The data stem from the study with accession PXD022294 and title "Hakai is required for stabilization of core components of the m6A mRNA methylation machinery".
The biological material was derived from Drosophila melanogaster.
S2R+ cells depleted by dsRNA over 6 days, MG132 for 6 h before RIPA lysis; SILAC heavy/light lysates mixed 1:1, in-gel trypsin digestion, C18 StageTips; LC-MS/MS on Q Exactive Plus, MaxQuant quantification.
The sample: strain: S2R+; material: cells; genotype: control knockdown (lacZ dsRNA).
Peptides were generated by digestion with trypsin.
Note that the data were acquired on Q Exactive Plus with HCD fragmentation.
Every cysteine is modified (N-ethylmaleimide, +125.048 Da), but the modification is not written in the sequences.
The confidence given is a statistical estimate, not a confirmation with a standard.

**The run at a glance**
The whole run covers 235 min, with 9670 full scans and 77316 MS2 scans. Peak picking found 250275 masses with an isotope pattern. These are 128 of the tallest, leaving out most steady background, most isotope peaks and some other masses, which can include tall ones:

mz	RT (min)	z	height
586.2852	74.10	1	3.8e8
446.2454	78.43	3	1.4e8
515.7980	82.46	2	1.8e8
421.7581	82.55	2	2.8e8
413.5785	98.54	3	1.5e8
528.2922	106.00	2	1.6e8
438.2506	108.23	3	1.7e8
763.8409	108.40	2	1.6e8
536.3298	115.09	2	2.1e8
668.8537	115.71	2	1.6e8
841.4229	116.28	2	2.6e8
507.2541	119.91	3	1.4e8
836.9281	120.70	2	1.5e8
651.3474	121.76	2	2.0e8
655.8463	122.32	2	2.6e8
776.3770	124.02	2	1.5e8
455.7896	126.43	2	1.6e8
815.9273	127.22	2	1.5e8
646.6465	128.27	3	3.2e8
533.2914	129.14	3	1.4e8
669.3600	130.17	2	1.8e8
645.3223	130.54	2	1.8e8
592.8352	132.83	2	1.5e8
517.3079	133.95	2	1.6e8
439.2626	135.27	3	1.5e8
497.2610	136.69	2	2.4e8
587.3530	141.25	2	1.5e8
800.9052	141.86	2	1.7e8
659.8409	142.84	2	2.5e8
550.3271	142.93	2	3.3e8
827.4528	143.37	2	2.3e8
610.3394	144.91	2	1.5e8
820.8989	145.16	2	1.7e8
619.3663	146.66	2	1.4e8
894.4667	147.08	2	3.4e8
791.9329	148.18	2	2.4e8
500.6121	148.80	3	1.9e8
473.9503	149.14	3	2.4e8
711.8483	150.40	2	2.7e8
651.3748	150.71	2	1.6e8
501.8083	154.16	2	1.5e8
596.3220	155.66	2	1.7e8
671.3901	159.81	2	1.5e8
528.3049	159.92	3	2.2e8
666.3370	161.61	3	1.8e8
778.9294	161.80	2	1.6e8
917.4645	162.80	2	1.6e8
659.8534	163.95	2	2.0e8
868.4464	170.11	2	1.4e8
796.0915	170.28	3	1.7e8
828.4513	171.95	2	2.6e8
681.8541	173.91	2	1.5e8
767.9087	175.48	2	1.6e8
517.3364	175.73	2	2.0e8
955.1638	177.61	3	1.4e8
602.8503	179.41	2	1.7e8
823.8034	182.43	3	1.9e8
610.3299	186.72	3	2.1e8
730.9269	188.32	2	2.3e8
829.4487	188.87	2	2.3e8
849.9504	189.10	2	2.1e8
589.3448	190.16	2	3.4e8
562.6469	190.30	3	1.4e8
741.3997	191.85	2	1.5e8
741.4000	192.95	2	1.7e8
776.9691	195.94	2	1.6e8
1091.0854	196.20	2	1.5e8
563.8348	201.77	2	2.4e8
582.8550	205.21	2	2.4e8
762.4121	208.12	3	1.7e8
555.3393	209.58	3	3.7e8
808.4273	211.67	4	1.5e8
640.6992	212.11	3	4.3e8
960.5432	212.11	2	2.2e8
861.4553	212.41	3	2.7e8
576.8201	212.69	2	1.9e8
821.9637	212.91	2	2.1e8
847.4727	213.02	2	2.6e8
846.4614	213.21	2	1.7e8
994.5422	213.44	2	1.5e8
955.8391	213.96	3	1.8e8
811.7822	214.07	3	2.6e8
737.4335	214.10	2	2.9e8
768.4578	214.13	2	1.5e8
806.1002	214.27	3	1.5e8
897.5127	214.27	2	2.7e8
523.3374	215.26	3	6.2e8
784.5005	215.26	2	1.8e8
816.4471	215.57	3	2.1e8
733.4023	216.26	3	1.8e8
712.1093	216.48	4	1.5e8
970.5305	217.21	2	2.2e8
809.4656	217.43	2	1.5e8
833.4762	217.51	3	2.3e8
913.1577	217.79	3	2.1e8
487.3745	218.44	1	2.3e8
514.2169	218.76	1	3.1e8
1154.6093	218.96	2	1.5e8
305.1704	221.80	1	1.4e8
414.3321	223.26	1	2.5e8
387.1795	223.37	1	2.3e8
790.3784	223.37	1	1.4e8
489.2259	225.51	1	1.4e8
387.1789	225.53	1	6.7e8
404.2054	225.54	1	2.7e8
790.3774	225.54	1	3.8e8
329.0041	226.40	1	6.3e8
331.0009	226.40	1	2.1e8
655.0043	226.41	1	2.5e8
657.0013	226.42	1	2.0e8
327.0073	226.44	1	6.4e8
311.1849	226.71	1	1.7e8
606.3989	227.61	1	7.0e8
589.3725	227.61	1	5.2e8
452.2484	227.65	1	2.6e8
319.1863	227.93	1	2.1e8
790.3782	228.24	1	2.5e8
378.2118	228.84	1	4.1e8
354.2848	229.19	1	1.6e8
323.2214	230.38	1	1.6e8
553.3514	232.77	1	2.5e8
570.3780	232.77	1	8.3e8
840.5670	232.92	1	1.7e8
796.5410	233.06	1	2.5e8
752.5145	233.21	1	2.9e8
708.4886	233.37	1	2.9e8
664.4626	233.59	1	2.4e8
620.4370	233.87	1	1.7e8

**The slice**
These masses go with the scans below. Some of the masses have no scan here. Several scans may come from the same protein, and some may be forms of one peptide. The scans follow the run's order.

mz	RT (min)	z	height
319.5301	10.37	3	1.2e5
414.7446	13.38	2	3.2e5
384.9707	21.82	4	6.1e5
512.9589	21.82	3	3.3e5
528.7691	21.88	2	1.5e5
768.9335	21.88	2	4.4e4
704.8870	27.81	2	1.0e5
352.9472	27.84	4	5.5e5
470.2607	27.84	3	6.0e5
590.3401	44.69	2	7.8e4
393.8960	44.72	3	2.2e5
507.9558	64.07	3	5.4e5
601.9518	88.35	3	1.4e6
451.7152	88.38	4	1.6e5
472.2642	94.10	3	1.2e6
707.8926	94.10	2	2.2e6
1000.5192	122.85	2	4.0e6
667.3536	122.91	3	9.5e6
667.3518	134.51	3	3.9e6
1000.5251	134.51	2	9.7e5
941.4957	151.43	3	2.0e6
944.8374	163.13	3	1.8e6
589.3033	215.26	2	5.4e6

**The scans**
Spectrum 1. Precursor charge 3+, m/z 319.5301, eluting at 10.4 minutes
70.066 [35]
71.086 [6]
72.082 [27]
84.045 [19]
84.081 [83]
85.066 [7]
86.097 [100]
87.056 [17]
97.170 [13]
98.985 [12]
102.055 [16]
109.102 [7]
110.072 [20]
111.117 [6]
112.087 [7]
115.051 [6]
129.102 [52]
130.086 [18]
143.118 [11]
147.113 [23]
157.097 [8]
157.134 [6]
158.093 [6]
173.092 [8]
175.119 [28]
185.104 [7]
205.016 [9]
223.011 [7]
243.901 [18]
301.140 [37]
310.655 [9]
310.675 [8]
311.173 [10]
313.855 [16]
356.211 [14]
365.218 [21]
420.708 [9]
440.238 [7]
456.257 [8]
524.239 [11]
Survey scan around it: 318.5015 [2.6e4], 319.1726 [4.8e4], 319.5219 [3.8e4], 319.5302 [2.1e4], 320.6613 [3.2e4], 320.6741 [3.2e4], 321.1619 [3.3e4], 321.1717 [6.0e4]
Proposed peptide: no reliable match

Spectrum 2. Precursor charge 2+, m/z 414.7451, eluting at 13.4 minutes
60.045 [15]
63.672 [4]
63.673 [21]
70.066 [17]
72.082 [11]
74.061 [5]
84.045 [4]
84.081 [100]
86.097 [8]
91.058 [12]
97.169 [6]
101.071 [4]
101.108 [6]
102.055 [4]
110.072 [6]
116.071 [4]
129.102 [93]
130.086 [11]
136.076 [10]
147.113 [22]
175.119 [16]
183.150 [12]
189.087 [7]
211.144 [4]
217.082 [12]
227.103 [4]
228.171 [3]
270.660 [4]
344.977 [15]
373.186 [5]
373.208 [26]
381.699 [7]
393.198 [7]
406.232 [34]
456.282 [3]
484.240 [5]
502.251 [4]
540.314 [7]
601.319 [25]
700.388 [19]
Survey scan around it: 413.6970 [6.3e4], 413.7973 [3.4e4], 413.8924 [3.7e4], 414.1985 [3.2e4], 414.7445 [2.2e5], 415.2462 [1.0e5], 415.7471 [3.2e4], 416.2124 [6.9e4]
Proposed peptide: KVVEPEK
Confidence in the match: very high, 99%
Close rivals: none in contention
Fragment assignments:
70.066	P immonium
72.082	V immonium
84.045	E-H2O immonium
84.081	K-NH3 immonium
101.108	a1
102.055	E immonium
129.102	y1-H2O
130.086	y1-NH3
147.113	y1
211.144	b2-NH3
228.171	b2
373.208	y3
406.232	parent-NH3(2+)
456.282	b4
484.240	y4-H2O
502.251	y4
601.319	y5
700.388	y6

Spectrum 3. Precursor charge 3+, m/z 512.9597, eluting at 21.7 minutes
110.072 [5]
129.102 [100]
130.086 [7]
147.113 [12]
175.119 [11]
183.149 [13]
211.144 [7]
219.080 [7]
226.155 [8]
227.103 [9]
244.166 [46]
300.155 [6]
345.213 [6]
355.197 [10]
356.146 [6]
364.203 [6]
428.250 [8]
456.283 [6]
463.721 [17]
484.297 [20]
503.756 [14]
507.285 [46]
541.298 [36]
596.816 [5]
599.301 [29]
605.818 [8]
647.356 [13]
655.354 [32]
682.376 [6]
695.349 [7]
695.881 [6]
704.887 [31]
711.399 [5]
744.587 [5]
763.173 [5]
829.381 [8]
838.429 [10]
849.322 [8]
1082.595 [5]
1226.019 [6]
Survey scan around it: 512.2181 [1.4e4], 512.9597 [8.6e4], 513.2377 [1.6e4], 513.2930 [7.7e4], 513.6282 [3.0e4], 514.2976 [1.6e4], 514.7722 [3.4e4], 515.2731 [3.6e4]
Proposed peptide: KVVEPEKKPEEPK
Confidence in the match: very high, 99%
Close rivals: none in contention
Fragment assignments:
129.102	y1-H2O
130.086	y1-NH3
147.113	y1
211.144	b2-NH3
226.155	y2-H2O
227.103	internal EP
244.166	y2
300.155	y5(2+)
355.197	y3-H2O
356.146	internal EPE
364.203	y6(2+)
428.250	y7(2+)
456.283	b4
507.285	parent-NH3(3+)
541.298	y9(2+)
596.816	y10-H2O(2+)
599.301	y5
605.818	y10(2+)
647.356	b11(2+)
655.354	y11(2+)
682.376	b6
695.881	b12(2+)
704.887	y12(2+)

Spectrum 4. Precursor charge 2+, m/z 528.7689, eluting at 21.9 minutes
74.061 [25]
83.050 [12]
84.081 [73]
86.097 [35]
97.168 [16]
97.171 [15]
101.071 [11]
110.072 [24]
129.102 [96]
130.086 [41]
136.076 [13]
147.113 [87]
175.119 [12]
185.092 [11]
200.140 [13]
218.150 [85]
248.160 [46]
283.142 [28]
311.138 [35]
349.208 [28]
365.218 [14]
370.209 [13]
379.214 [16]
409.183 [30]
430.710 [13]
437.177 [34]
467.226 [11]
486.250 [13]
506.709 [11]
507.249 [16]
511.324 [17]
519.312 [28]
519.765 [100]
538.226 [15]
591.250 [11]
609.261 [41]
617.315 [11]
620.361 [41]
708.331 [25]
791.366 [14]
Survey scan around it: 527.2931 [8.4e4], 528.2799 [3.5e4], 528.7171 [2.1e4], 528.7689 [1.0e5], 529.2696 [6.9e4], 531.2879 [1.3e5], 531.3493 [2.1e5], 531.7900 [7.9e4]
Proposed peptide: (-17.03)-QTSHTAVTTK
Confidence in the match: very high, 99%
Close rivals: none in contention
Fragment assignments:
74.061	T immonium
84.081	K-NH3 immonium
101.071	Q immonium
110.072	H immonium
129.102	y1-H2O
130.086	y1-NH3
147.113	y1
185.092	a2
248.160	y2
349.208	y3
370.209	y7-H2O(2+)
379.214	y7(2+)
409.183	a4
437.177	b4
519.312	y5
519.765	parent-H2O(2+)
538.226	b5
591.250	b6-H2O
609.261	b6
620.361	y6
708.331	b7
791.366	b8-H2O

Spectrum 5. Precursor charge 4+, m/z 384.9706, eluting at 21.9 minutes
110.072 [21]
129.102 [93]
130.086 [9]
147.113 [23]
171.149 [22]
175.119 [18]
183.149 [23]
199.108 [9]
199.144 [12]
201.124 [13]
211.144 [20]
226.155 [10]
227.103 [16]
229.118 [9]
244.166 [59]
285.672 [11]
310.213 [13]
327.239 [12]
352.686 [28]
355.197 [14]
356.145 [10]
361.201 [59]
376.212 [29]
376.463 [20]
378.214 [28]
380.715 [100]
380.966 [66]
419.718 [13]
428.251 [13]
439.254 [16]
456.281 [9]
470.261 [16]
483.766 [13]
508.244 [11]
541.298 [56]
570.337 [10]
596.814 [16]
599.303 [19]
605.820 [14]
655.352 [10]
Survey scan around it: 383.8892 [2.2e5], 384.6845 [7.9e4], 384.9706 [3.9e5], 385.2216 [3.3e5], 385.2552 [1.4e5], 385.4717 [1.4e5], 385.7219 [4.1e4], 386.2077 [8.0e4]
Same neutral mass as scan 3, in a different charge state and at about the same time. The peaks in common include that scan's b4, y1, y2, y5, y7(2+), y9(2+), y10(2+) and y11(2+).
Proposed peptide: KVVEPEKKPEEPK
Confidence in the match: very high, 99%
Close rivals: none in contention
Fragment assignments:
129.102	y1-H2O
130.086	y1-NH3
147.113	y1
171.149	internal VV-CO
199.108	internal EP-CO
199.144	internal VV
201.124	internal VE-CO
211.144	b2-NH3
226.155	y2-H2O
227.103	internal EP
229.118	internal VE
244.166	y2
310.213	b3-NH3
327.239	b3
355.197	y3-H2O
356.145	internal EPE
361.201	y9(3+)
380.715	parent-NH3(4+)
380.966	parent-NH3(4+) isotope
428.251	y7(2+)
439.254	b4-NH3
456.281	b4
470.261	y12(3+)
483.766	y8-H2O(2+)
541.298	y9(2+)
596.814	y10-H2O(2+)
599.303	y5
605.820	y10(2+)
655.352	y11(2+)

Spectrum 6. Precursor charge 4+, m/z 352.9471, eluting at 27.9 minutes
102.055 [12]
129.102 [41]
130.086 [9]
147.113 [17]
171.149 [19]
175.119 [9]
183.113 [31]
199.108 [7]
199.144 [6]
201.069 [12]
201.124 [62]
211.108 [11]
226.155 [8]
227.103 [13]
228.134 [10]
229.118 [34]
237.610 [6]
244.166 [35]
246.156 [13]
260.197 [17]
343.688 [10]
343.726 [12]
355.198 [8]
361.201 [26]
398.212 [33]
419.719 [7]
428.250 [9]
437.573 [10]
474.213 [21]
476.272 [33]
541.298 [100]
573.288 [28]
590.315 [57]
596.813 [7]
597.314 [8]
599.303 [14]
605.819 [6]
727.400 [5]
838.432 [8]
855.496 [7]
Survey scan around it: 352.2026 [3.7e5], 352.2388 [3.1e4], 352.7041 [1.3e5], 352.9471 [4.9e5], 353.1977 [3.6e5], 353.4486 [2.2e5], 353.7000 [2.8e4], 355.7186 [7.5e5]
Relative to scan 5, the neutral mass is about 128.09 Da lighter. Shared peaks include that scan's y1, y2, y5, y7(2+), y9(2+), y9(3+) and y10(2+). Shifted by that mass: that scan's b3 to 199.144 (b2 here).
Proposed peptide: VVEPEKKPEEPK
Confidence in the match: very high, 99%
Close rivals: none in contention
Fragment assignments:
102.055	E immonium
129.102	y1-H2O
130.086	y1-NH3
147.113	y1
171.149	a2
199.144	b2
226.155	y2-H2O
244.166	y2
355.198	y3-H2O
361.201	y9(3+)
428.250	y7(2+)
541.298	y9(2+)
596.813	y10-H2O(2+)
597.314	y10-H2O(2+) isotope
599.303	y5
605.819	y10(2+)
727.400	y6
855.496	y7

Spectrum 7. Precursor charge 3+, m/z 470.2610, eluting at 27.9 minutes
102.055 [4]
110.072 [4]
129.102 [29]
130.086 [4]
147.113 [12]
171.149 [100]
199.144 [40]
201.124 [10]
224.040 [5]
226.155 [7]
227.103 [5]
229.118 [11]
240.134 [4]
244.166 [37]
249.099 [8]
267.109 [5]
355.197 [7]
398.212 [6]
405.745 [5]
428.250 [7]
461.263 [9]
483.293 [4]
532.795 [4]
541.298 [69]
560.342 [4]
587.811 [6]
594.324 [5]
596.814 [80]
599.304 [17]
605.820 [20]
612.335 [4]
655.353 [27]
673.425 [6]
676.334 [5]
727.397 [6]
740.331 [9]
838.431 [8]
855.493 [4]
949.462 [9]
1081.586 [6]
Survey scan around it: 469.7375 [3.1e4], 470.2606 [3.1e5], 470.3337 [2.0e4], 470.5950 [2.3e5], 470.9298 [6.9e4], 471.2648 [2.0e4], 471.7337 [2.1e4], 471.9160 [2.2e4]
Same neutral mass as scan 6, at another charge and at about the same time. Recurring here: that scan's y1, y2, y5, y6, y7, y7(2+), y9(2+) and y10(2+).
Proposed peptide: VVEPEKKPEEPK
Confidence in the match: very high, 99%
Close rivals: none in contention
Fragment assignments:
102.055	E immonium
129.102	y1-H2O
130.086	y1-NH3
147.113	y1
171.149	a2
199.144	b2
201.124	internal VE-CO
226.155	y2-H2O
227.103	internal EP
229.118	internal VE
244.166	y2
355.197	y3-H2O
428.250	y7(2+)
483.293	internal PEKK
541.298	y9(2+)
596.814	y10-H2O(2+)
599.304	y5
605.820	y10(2+)
655.353	y11(2+)
727.397	y6
855.493	y7
1081.586	y9

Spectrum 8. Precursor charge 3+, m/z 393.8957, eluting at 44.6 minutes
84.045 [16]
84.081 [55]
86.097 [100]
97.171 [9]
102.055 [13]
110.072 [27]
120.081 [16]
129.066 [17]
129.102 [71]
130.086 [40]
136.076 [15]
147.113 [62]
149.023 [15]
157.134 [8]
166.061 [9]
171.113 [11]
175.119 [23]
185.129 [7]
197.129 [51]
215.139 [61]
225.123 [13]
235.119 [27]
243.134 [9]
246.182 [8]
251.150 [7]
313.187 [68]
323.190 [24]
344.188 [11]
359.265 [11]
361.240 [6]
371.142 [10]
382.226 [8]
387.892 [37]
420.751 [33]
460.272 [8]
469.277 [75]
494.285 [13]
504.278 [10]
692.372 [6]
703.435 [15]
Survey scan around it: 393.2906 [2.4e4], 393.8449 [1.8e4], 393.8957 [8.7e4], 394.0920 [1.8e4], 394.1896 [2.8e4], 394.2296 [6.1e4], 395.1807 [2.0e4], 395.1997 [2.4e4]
Proposed peptide: EIPHKTDIVK
Confidence in the match: very high, 99%
Close rivals: none in contention
Fragment assignments:
84.045	E-H2O immonium
84.081	K-NH3 immonium
86.097	L/I immonium
102.055	a1
110.072	H immonium
129.102	y1-H2O
130.086	y1-NH3
147.113	y1
215.139	a2
225.123	b2-H2O
235.119	internal PH
243.134	b2
246.182	y2
313.187	y8(3+)
359.265	y3
387.892	parent-H2O(3+)
420.751	y7(2+)
460.272	y8-H2O(2+)
469.277	y8(2+)
692.372	internal PHKTDI
703.435	y6

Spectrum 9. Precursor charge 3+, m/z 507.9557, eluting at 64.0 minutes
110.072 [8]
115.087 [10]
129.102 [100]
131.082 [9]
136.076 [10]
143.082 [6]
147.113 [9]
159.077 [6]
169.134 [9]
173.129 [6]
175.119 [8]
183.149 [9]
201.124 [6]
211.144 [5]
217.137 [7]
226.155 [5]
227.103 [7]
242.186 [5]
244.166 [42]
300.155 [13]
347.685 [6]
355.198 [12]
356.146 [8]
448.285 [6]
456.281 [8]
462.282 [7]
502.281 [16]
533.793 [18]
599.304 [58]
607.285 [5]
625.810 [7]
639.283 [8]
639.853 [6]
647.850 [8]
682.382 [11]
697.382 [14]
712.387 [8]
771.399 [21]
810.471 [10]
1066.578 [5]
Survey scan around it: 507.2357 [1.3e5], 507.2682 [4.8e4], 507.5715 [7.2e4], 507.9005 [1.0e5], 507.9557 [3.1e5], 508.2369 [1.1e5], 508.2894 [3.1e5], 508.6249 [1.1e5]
Relative to scan 2, the neutral mass is about 693.37 Da heavier. The peaks in common include scan 2's b4 and y1. Moved by the same mass: scan 2's y3 to 1066.578 (y9 here).
Proposed peptide: KVVEPEKIPEEPK
Confidence in the match: very high, 99%
Close rivals: none in contention
Fragment assignments:
129.102	y1-H2O
147.113	y1
211.144	b2-NH3
226.155	y2-H2O
227.103	internal EP
242.186	internal KI
244.166	y2
300.155	y5(2+)
355.198	y3-H2O
356.146	internal EPE
456.281	b4
462.282	b8(2+)
502.281	parent-NH3(3+)
533.793	y9(2+)
599.304	y5
639.853	b11(2+)
647.850	y11(2+)
682.382	b6
697.382	y12(2+)
712.387	y6
810.471	b7
1066.578	y9

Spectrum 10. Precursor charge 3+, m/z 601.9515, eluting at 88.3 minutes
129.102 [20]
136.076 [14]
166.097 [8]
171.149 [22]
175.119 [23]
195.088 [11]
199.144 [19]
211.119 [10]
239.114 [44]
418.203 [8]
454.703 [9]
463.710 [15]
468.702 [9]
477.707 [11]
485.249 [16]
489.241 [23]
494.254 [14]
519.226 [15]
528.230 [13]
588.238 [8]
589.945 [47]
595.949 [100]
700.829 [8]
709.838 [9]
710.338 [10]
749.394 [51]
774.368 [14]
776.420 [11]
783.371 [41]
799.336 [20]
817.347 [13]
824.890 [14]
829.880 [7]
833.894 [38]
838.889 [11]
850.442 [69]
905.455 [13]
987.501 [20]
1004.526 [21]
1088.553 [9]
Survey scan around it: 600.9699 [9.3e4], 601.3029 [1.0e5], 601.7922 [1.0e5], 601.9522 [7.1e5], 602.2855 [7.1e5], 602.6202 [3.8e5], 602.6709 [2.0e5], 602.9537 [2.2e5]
Proposed peptide: HTFSDQTHTFLANER
Confidence in the match: very high, 99%
Close rivals: none in contention
Fragment assignments:
175.119	y1
211.119	a2
239.114	b2
418.203	y3
468.702	b8-H2O(2+)
477.707	b8(2+)
485.249	y8-H2O(2+)
489.241	y4
494.254	y8(2+)
519.226	b9-H2O(2+)
528.230	b9(2+)
588.238	b5
595.949	parent-H2O(3+)
700.829	y12-H2O(2+)
709.838	y12(2+)
710.338	y12(2+) isotope
749.394	y6
774.368	y13-H2O(2+)
783.371	y13(2+)
799.336	b7-H2O
817.347	b7
824.890	y14-H2O(2+)
833.894	y14(2+)
850.442	y7
987.501	y8
1088.553	y9

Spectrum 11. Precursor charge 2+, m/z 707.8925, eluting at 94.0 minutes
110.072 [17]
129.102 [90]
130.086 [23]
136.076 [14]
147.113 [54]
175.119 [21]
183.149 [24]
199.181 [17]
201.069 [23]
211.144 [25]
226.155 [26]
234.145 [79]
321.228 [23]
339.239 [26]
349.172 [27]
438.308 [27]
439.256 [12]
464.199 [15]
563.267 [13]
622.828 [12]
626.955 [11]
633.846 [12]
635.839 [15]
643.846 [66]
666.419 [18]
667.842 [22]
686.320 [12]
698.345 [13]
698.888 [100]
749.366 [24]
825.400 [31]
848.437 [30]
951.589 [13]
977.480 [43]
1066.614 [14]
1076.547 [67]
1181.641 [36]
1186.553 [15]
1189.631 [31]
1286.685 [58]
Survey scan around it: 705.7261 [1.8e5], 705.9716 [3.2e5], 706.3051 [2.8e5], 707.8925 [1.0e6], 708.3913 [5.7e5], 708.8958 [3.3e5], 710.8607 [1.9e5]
Proposed peptide: KPIVEVSVVDDSK
Confidence in the match: very high, 99%
Close rivals: none in contention
Fragment assignments:
129.102	y1-H2O
130.086	y1-NH3
147.113	y1
183.149	internal PI-CO
211.144	internal PI
226.155	b2
234.145	y2
321.228	b3-H2O
339.239	b3
349.172	y3
438.308	b4
439.256	internal PIVE
464.199	y4
563.267	y5
643.846	y12(2+)
666.419	b6
698.888	parent-H2O(2+)
749.366	y7
848.437	y8
951.589	b9
977.480	y9
1066.614	b10
1076.547	y10
1181.641	b11
1189.631	y11
1286.685	y12

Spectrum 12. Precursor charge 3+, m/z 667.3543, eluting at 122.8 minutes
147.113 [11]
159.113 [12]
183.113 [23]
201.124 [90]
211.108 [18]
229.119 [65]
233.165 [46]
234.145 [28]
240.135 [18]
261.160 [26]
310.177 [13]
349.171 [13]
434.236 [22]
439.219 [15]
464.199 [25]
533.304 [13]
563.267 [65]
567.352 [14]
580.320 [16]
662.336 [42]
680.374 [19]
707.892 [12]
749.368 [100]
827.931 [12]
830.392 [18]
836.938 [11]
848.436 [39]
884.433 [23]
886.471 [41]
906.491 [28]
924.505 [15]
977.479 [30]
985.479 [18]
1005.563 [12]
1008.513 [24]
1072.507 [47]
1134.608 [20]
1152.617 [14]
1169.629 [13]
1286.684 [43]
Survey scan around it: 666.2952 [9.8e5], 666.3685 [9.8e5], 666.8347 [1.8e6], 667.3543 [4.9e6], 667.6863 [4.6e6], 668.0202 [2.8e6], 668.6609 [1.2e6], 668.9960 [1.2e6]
Relative to scan 11, this peptide measures about 585.27 Da heavier. The peaks in common include that scan's y2, y3, y4, y5, y7, y8, y9 and y12. Moved by the same mass: scan 11's b3 to 924.505 (b8 here).
Proposed peptide: EVVEEKPIVEVSVVDDSK
Confidence in the match: very high, 99%
Close rivals: none in contention
Fragment assignments:
147.113	y1
201.124	a2
211.108	b2-H2O
229.119	b2
234.145	y2
310.177	b3-H2O
349.171	y3
439.219	b4-H2O
464.199	y4
563.267	y5
662.336	y6
707.892	y13(2+)
749.368	y7
827.931	y15-H2O(2+)
836.938	y15(2+)
848.436	y8
886.471	y16(2+)
906.491	b8-H2O
924.505	b8
977.479	y9
1005.563	b9-H2O
1134.608	b10-H2O
1152.617	b10
1286.684	y12
Looks chimeric with: LFSTGM(+15.99)FVASTR, 2+, precursor 666.83. Ions: b2 261.160, y4 434.236, y5 533.304, y6 680.374, y8 884.433, y9 985.479, y10 1072.507

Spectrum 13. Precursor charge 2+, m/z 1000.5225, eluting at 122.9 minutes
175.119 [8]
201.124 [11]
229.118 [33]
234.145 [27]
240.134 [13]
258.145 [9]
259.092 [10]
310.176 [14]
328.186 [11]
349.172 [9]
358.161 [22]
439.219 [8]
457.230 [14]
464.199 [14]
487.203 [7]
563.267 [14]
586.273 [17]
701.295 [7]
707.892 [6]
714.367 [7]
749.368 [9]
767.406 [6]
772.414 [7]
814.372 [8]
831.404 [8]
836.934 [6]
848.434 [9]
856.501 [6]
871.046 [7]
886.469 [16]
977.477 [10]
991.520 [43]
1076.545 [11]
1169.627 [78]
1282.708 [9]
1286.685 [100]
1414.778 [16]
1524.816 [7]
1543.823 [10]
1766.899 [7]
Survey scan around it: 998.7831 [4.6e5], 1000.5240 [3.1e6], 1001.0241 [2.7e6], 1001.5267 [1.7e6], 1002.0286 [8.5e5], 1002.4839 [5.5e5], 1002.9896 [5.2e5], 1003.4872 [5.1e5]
The same neutral mass as scan 12, in a different charge state and at about the same time. Recurring here: scan 12's y5, y7, y8, y9, y12, y13(2+), y15(2+) and y16(2+).
Proposed peptide: EVVEEKPIVEVSVVDDSK
Confidence in the match: very high, 99%
Close rivals: none in contention
Fragment assignments:
201.124	a2
229.118	b2
234.145	y2
240.134	internal EK-H2O
258.145	internal EK
259.092	internal EE
310.176	b3-H2O
328.186	b3
349.172	y3
358.161	internal VEE
439.219	b4-H2O
457.230	b4
464.199	y4
563.267	y5
586.273	b5
707.892	y13(2+)
714.367	b6
749.368	y7
772.414	y14(2+)
831.404	y8-NH3
836.934	y15(2+)
848.434	y8
886.469	y16(2+)
977.477	y9
991.520	parent-H2O(2+)
1076.545	y10
1286.685	y12
1414.778	y13
1543.823	y14
1766.899	b16
Looks chimeric with: M(+15.99)LSGANQLPESGAAGNVVIR, 2+, precursor 1000.51. Ions: y1 175.119, y9 856.501, y12 1169.627, y13 1282.708, y15 1524.816

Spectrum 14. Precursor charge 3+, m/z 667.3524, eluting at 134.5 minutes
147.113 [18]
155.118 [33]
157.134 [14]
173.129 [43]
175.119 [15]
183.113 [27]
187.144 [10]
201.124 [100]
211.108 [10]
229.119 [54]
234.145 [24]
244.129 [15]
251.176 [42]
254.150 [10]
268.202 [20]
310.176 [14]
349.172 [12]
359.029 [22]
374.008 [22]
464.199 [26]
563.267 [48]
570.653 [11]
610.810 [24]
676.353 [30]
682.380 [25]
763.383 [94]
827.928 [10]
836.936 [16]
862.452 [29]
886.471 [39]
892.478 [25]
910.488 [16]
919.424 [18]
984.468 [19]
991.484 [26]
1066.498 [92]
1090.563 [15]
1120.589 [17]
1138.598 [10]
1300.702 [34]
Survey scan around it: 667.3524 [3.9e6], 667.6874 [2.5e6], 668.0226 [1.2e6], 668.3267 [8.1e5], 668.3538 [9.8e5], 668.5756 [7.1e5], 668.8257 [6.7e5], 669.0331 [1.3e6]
Proposed peptide: EVVEDKPIVEVSIVDDSK
Confidence in the match: very high, 99%
Close rivals: none in contention
Fragment assignments:
147.113	y1
201.124	a2
211.108	b2-H2O
229.119	b2
234.145	y2
244.129	internal DK
310.176	b3-H2O
349.172	y3
464.199	y4
563.267	y5
676.353	y6
763.383	y7
827.928	y15-H2O(2+)
836.936	y15(2+)
862.452	y8
886.471	y16(2+)
892.478	b8-H2O
910.488	b8
1090.563	y10
1120.589	b10-H2O
1138.598	b10
1300.702	y12

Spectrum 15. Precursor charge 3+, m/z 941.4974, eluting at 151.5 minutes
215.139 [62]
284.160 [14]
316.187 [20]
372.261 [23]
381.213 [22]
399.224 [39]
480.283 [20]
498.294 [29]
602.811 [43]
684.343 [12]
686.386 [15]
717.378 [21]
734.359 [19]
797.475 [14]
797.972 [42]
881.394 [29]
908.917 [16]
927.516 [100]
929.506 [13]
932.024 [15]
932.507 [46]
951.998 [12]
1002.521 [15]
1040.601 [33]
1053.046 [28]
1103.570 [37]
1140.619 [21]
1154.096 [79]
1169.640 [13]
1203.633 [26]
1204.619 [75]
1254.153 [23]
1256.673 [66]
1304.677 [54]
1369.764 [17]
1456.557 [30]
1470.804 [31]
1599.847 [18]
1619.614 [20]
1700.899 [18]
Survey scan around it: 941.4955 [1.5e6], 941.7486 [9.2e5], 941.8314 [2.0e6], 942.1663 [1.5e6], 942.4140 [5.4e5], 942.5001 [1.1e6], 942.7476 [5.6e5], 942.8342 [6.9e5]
Proposed peptide: TITTVTTTTTTTETISELPISEEPKK
Confidence in the match: very high, 99%
Close rivals: none in contention
Fragment assignments:
215.139	b2
316.187	b3
372.261	y3
399.224	b4-H2O
498.294	b5-H2O
717.378	y6
927.516	y8
951.998	y17(2+)
1002.521	y18(2+)
1040.601	y9
1053.046	y19(2+)
1103.570	y20(2+)
1154.096	y21(2+)
1169.640	y10
1203.633	y22(2+)
1254.153	y23(2+)
1256.673	y11
1304.677	y24(2+)
1369.764	y12
1470.804	y13
1599.847	y14
1700.899	y15

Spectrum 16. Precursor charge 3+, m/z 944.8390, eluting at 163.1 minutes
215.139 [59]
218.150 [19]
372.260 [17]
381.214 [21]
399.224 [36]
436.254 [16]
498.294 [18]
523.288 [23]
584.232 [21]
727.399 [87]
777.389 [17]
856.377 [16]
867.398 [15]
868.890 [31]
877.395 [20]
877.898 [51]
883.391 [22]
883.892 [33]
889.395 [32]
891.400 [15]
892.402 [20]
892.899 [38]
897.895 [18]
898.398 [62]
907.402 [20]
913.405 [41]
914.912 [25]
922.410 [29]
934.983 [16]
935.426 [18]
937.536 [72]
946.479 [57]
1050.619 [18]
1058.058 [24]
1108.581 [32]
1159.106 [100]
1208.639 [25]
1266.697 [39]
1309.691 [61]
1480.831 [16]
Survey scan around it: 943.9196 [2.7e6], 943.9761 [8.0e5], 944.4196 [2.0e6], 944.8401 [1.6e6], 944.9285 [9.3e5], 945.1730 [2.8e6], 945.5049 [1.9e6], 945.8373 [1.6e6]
Proposed peptide: TITTVTTTTTTTETISELPIPEEPKK
Confidence in the match: high, 90%
Close rivals: none in contention
Fragment assignments:
215.139	b2
372.260	y3
399.224	b4-H2O
498.294	b5-H2O
727.399	y6
937.536	y8
1050.619	y9
1058.058	y19(2+)
1108.581	y20(2+)
1159.106	y21(2+)
1208.639	y22(2+)
1266.697	y11
1309.691	y24(2+)
1480.831	y13

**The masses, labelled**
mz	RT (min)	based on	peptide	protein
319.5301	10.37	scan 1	not assigned	-
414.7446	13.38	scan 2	KVVEPEK	Msp300
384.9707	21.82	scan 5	KVVEPEKKPEEPK	Msp300
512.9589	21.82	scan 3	KVVEPEKKPEEPK	Msp300
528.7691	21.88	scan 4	(-17.03)-QTSHTAVTTK	Msp300
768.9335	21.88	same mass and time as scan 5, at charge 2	KVVEPEKKPEEPK	Msp300
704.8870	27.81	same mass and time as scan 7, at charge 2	VVEPEKKPEEPK	Msp300
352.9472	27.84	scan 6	VVEPEKKPEEPK	Msp300
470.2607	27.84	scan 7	VVEPEKKPEEPK	Msp300
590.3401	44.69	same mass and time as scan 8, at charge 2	EIPHKTDIVK	Msp300
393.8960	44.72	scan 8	EIPHKTDIVK	Msp300
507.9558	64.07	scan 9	KVVEPEKIPEEPK	Msp300
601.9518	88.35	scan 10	HTFSDQTHTFLANER	Msp300
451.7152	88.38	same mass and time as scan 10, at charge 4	HTFSDQTHTFLANER	Msp300
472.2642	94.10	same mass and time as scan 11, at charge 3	KPIVEVSVVDDSK	Msp300
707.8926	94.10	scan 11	KPIVEVSVVDDSK	Msp300
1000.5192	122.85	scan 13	EVVEEKPIVEVSVVDDSK	Msp300
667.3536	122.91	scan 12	EVVEEKPIVEVSVVDDSK	Msp300
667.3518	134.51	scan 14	EVVEDKPIVEVSIVDDSK	Msp300
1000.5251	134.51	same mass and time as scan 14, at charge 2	EVVEDKPIVEVSIVDDSK	Msp300
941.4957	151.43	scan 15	TITTVTTTTTTTETISELPISEEPKK	Msp300
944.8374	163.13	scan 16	TITTVTTTTTTTETISELPIPEEPKK	Msp300
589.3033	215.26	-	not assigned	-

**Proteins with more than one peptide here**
- Scans 2, 3, 4, 5, 6, 7, 8, 9, 10, 11, 12, 13, 14, 15 and 16: 12 peptides of Muscle-specific protein 300 kDa, isoform G (Msp300, M9MRJ4). These scans cover residues 2907-2944, 2995-3007, 3091-3108, 3235-3247, 3293-3310, 3412-3437, 3580-3594, 3690-3699 and 3794-3803 of its 13540 residues.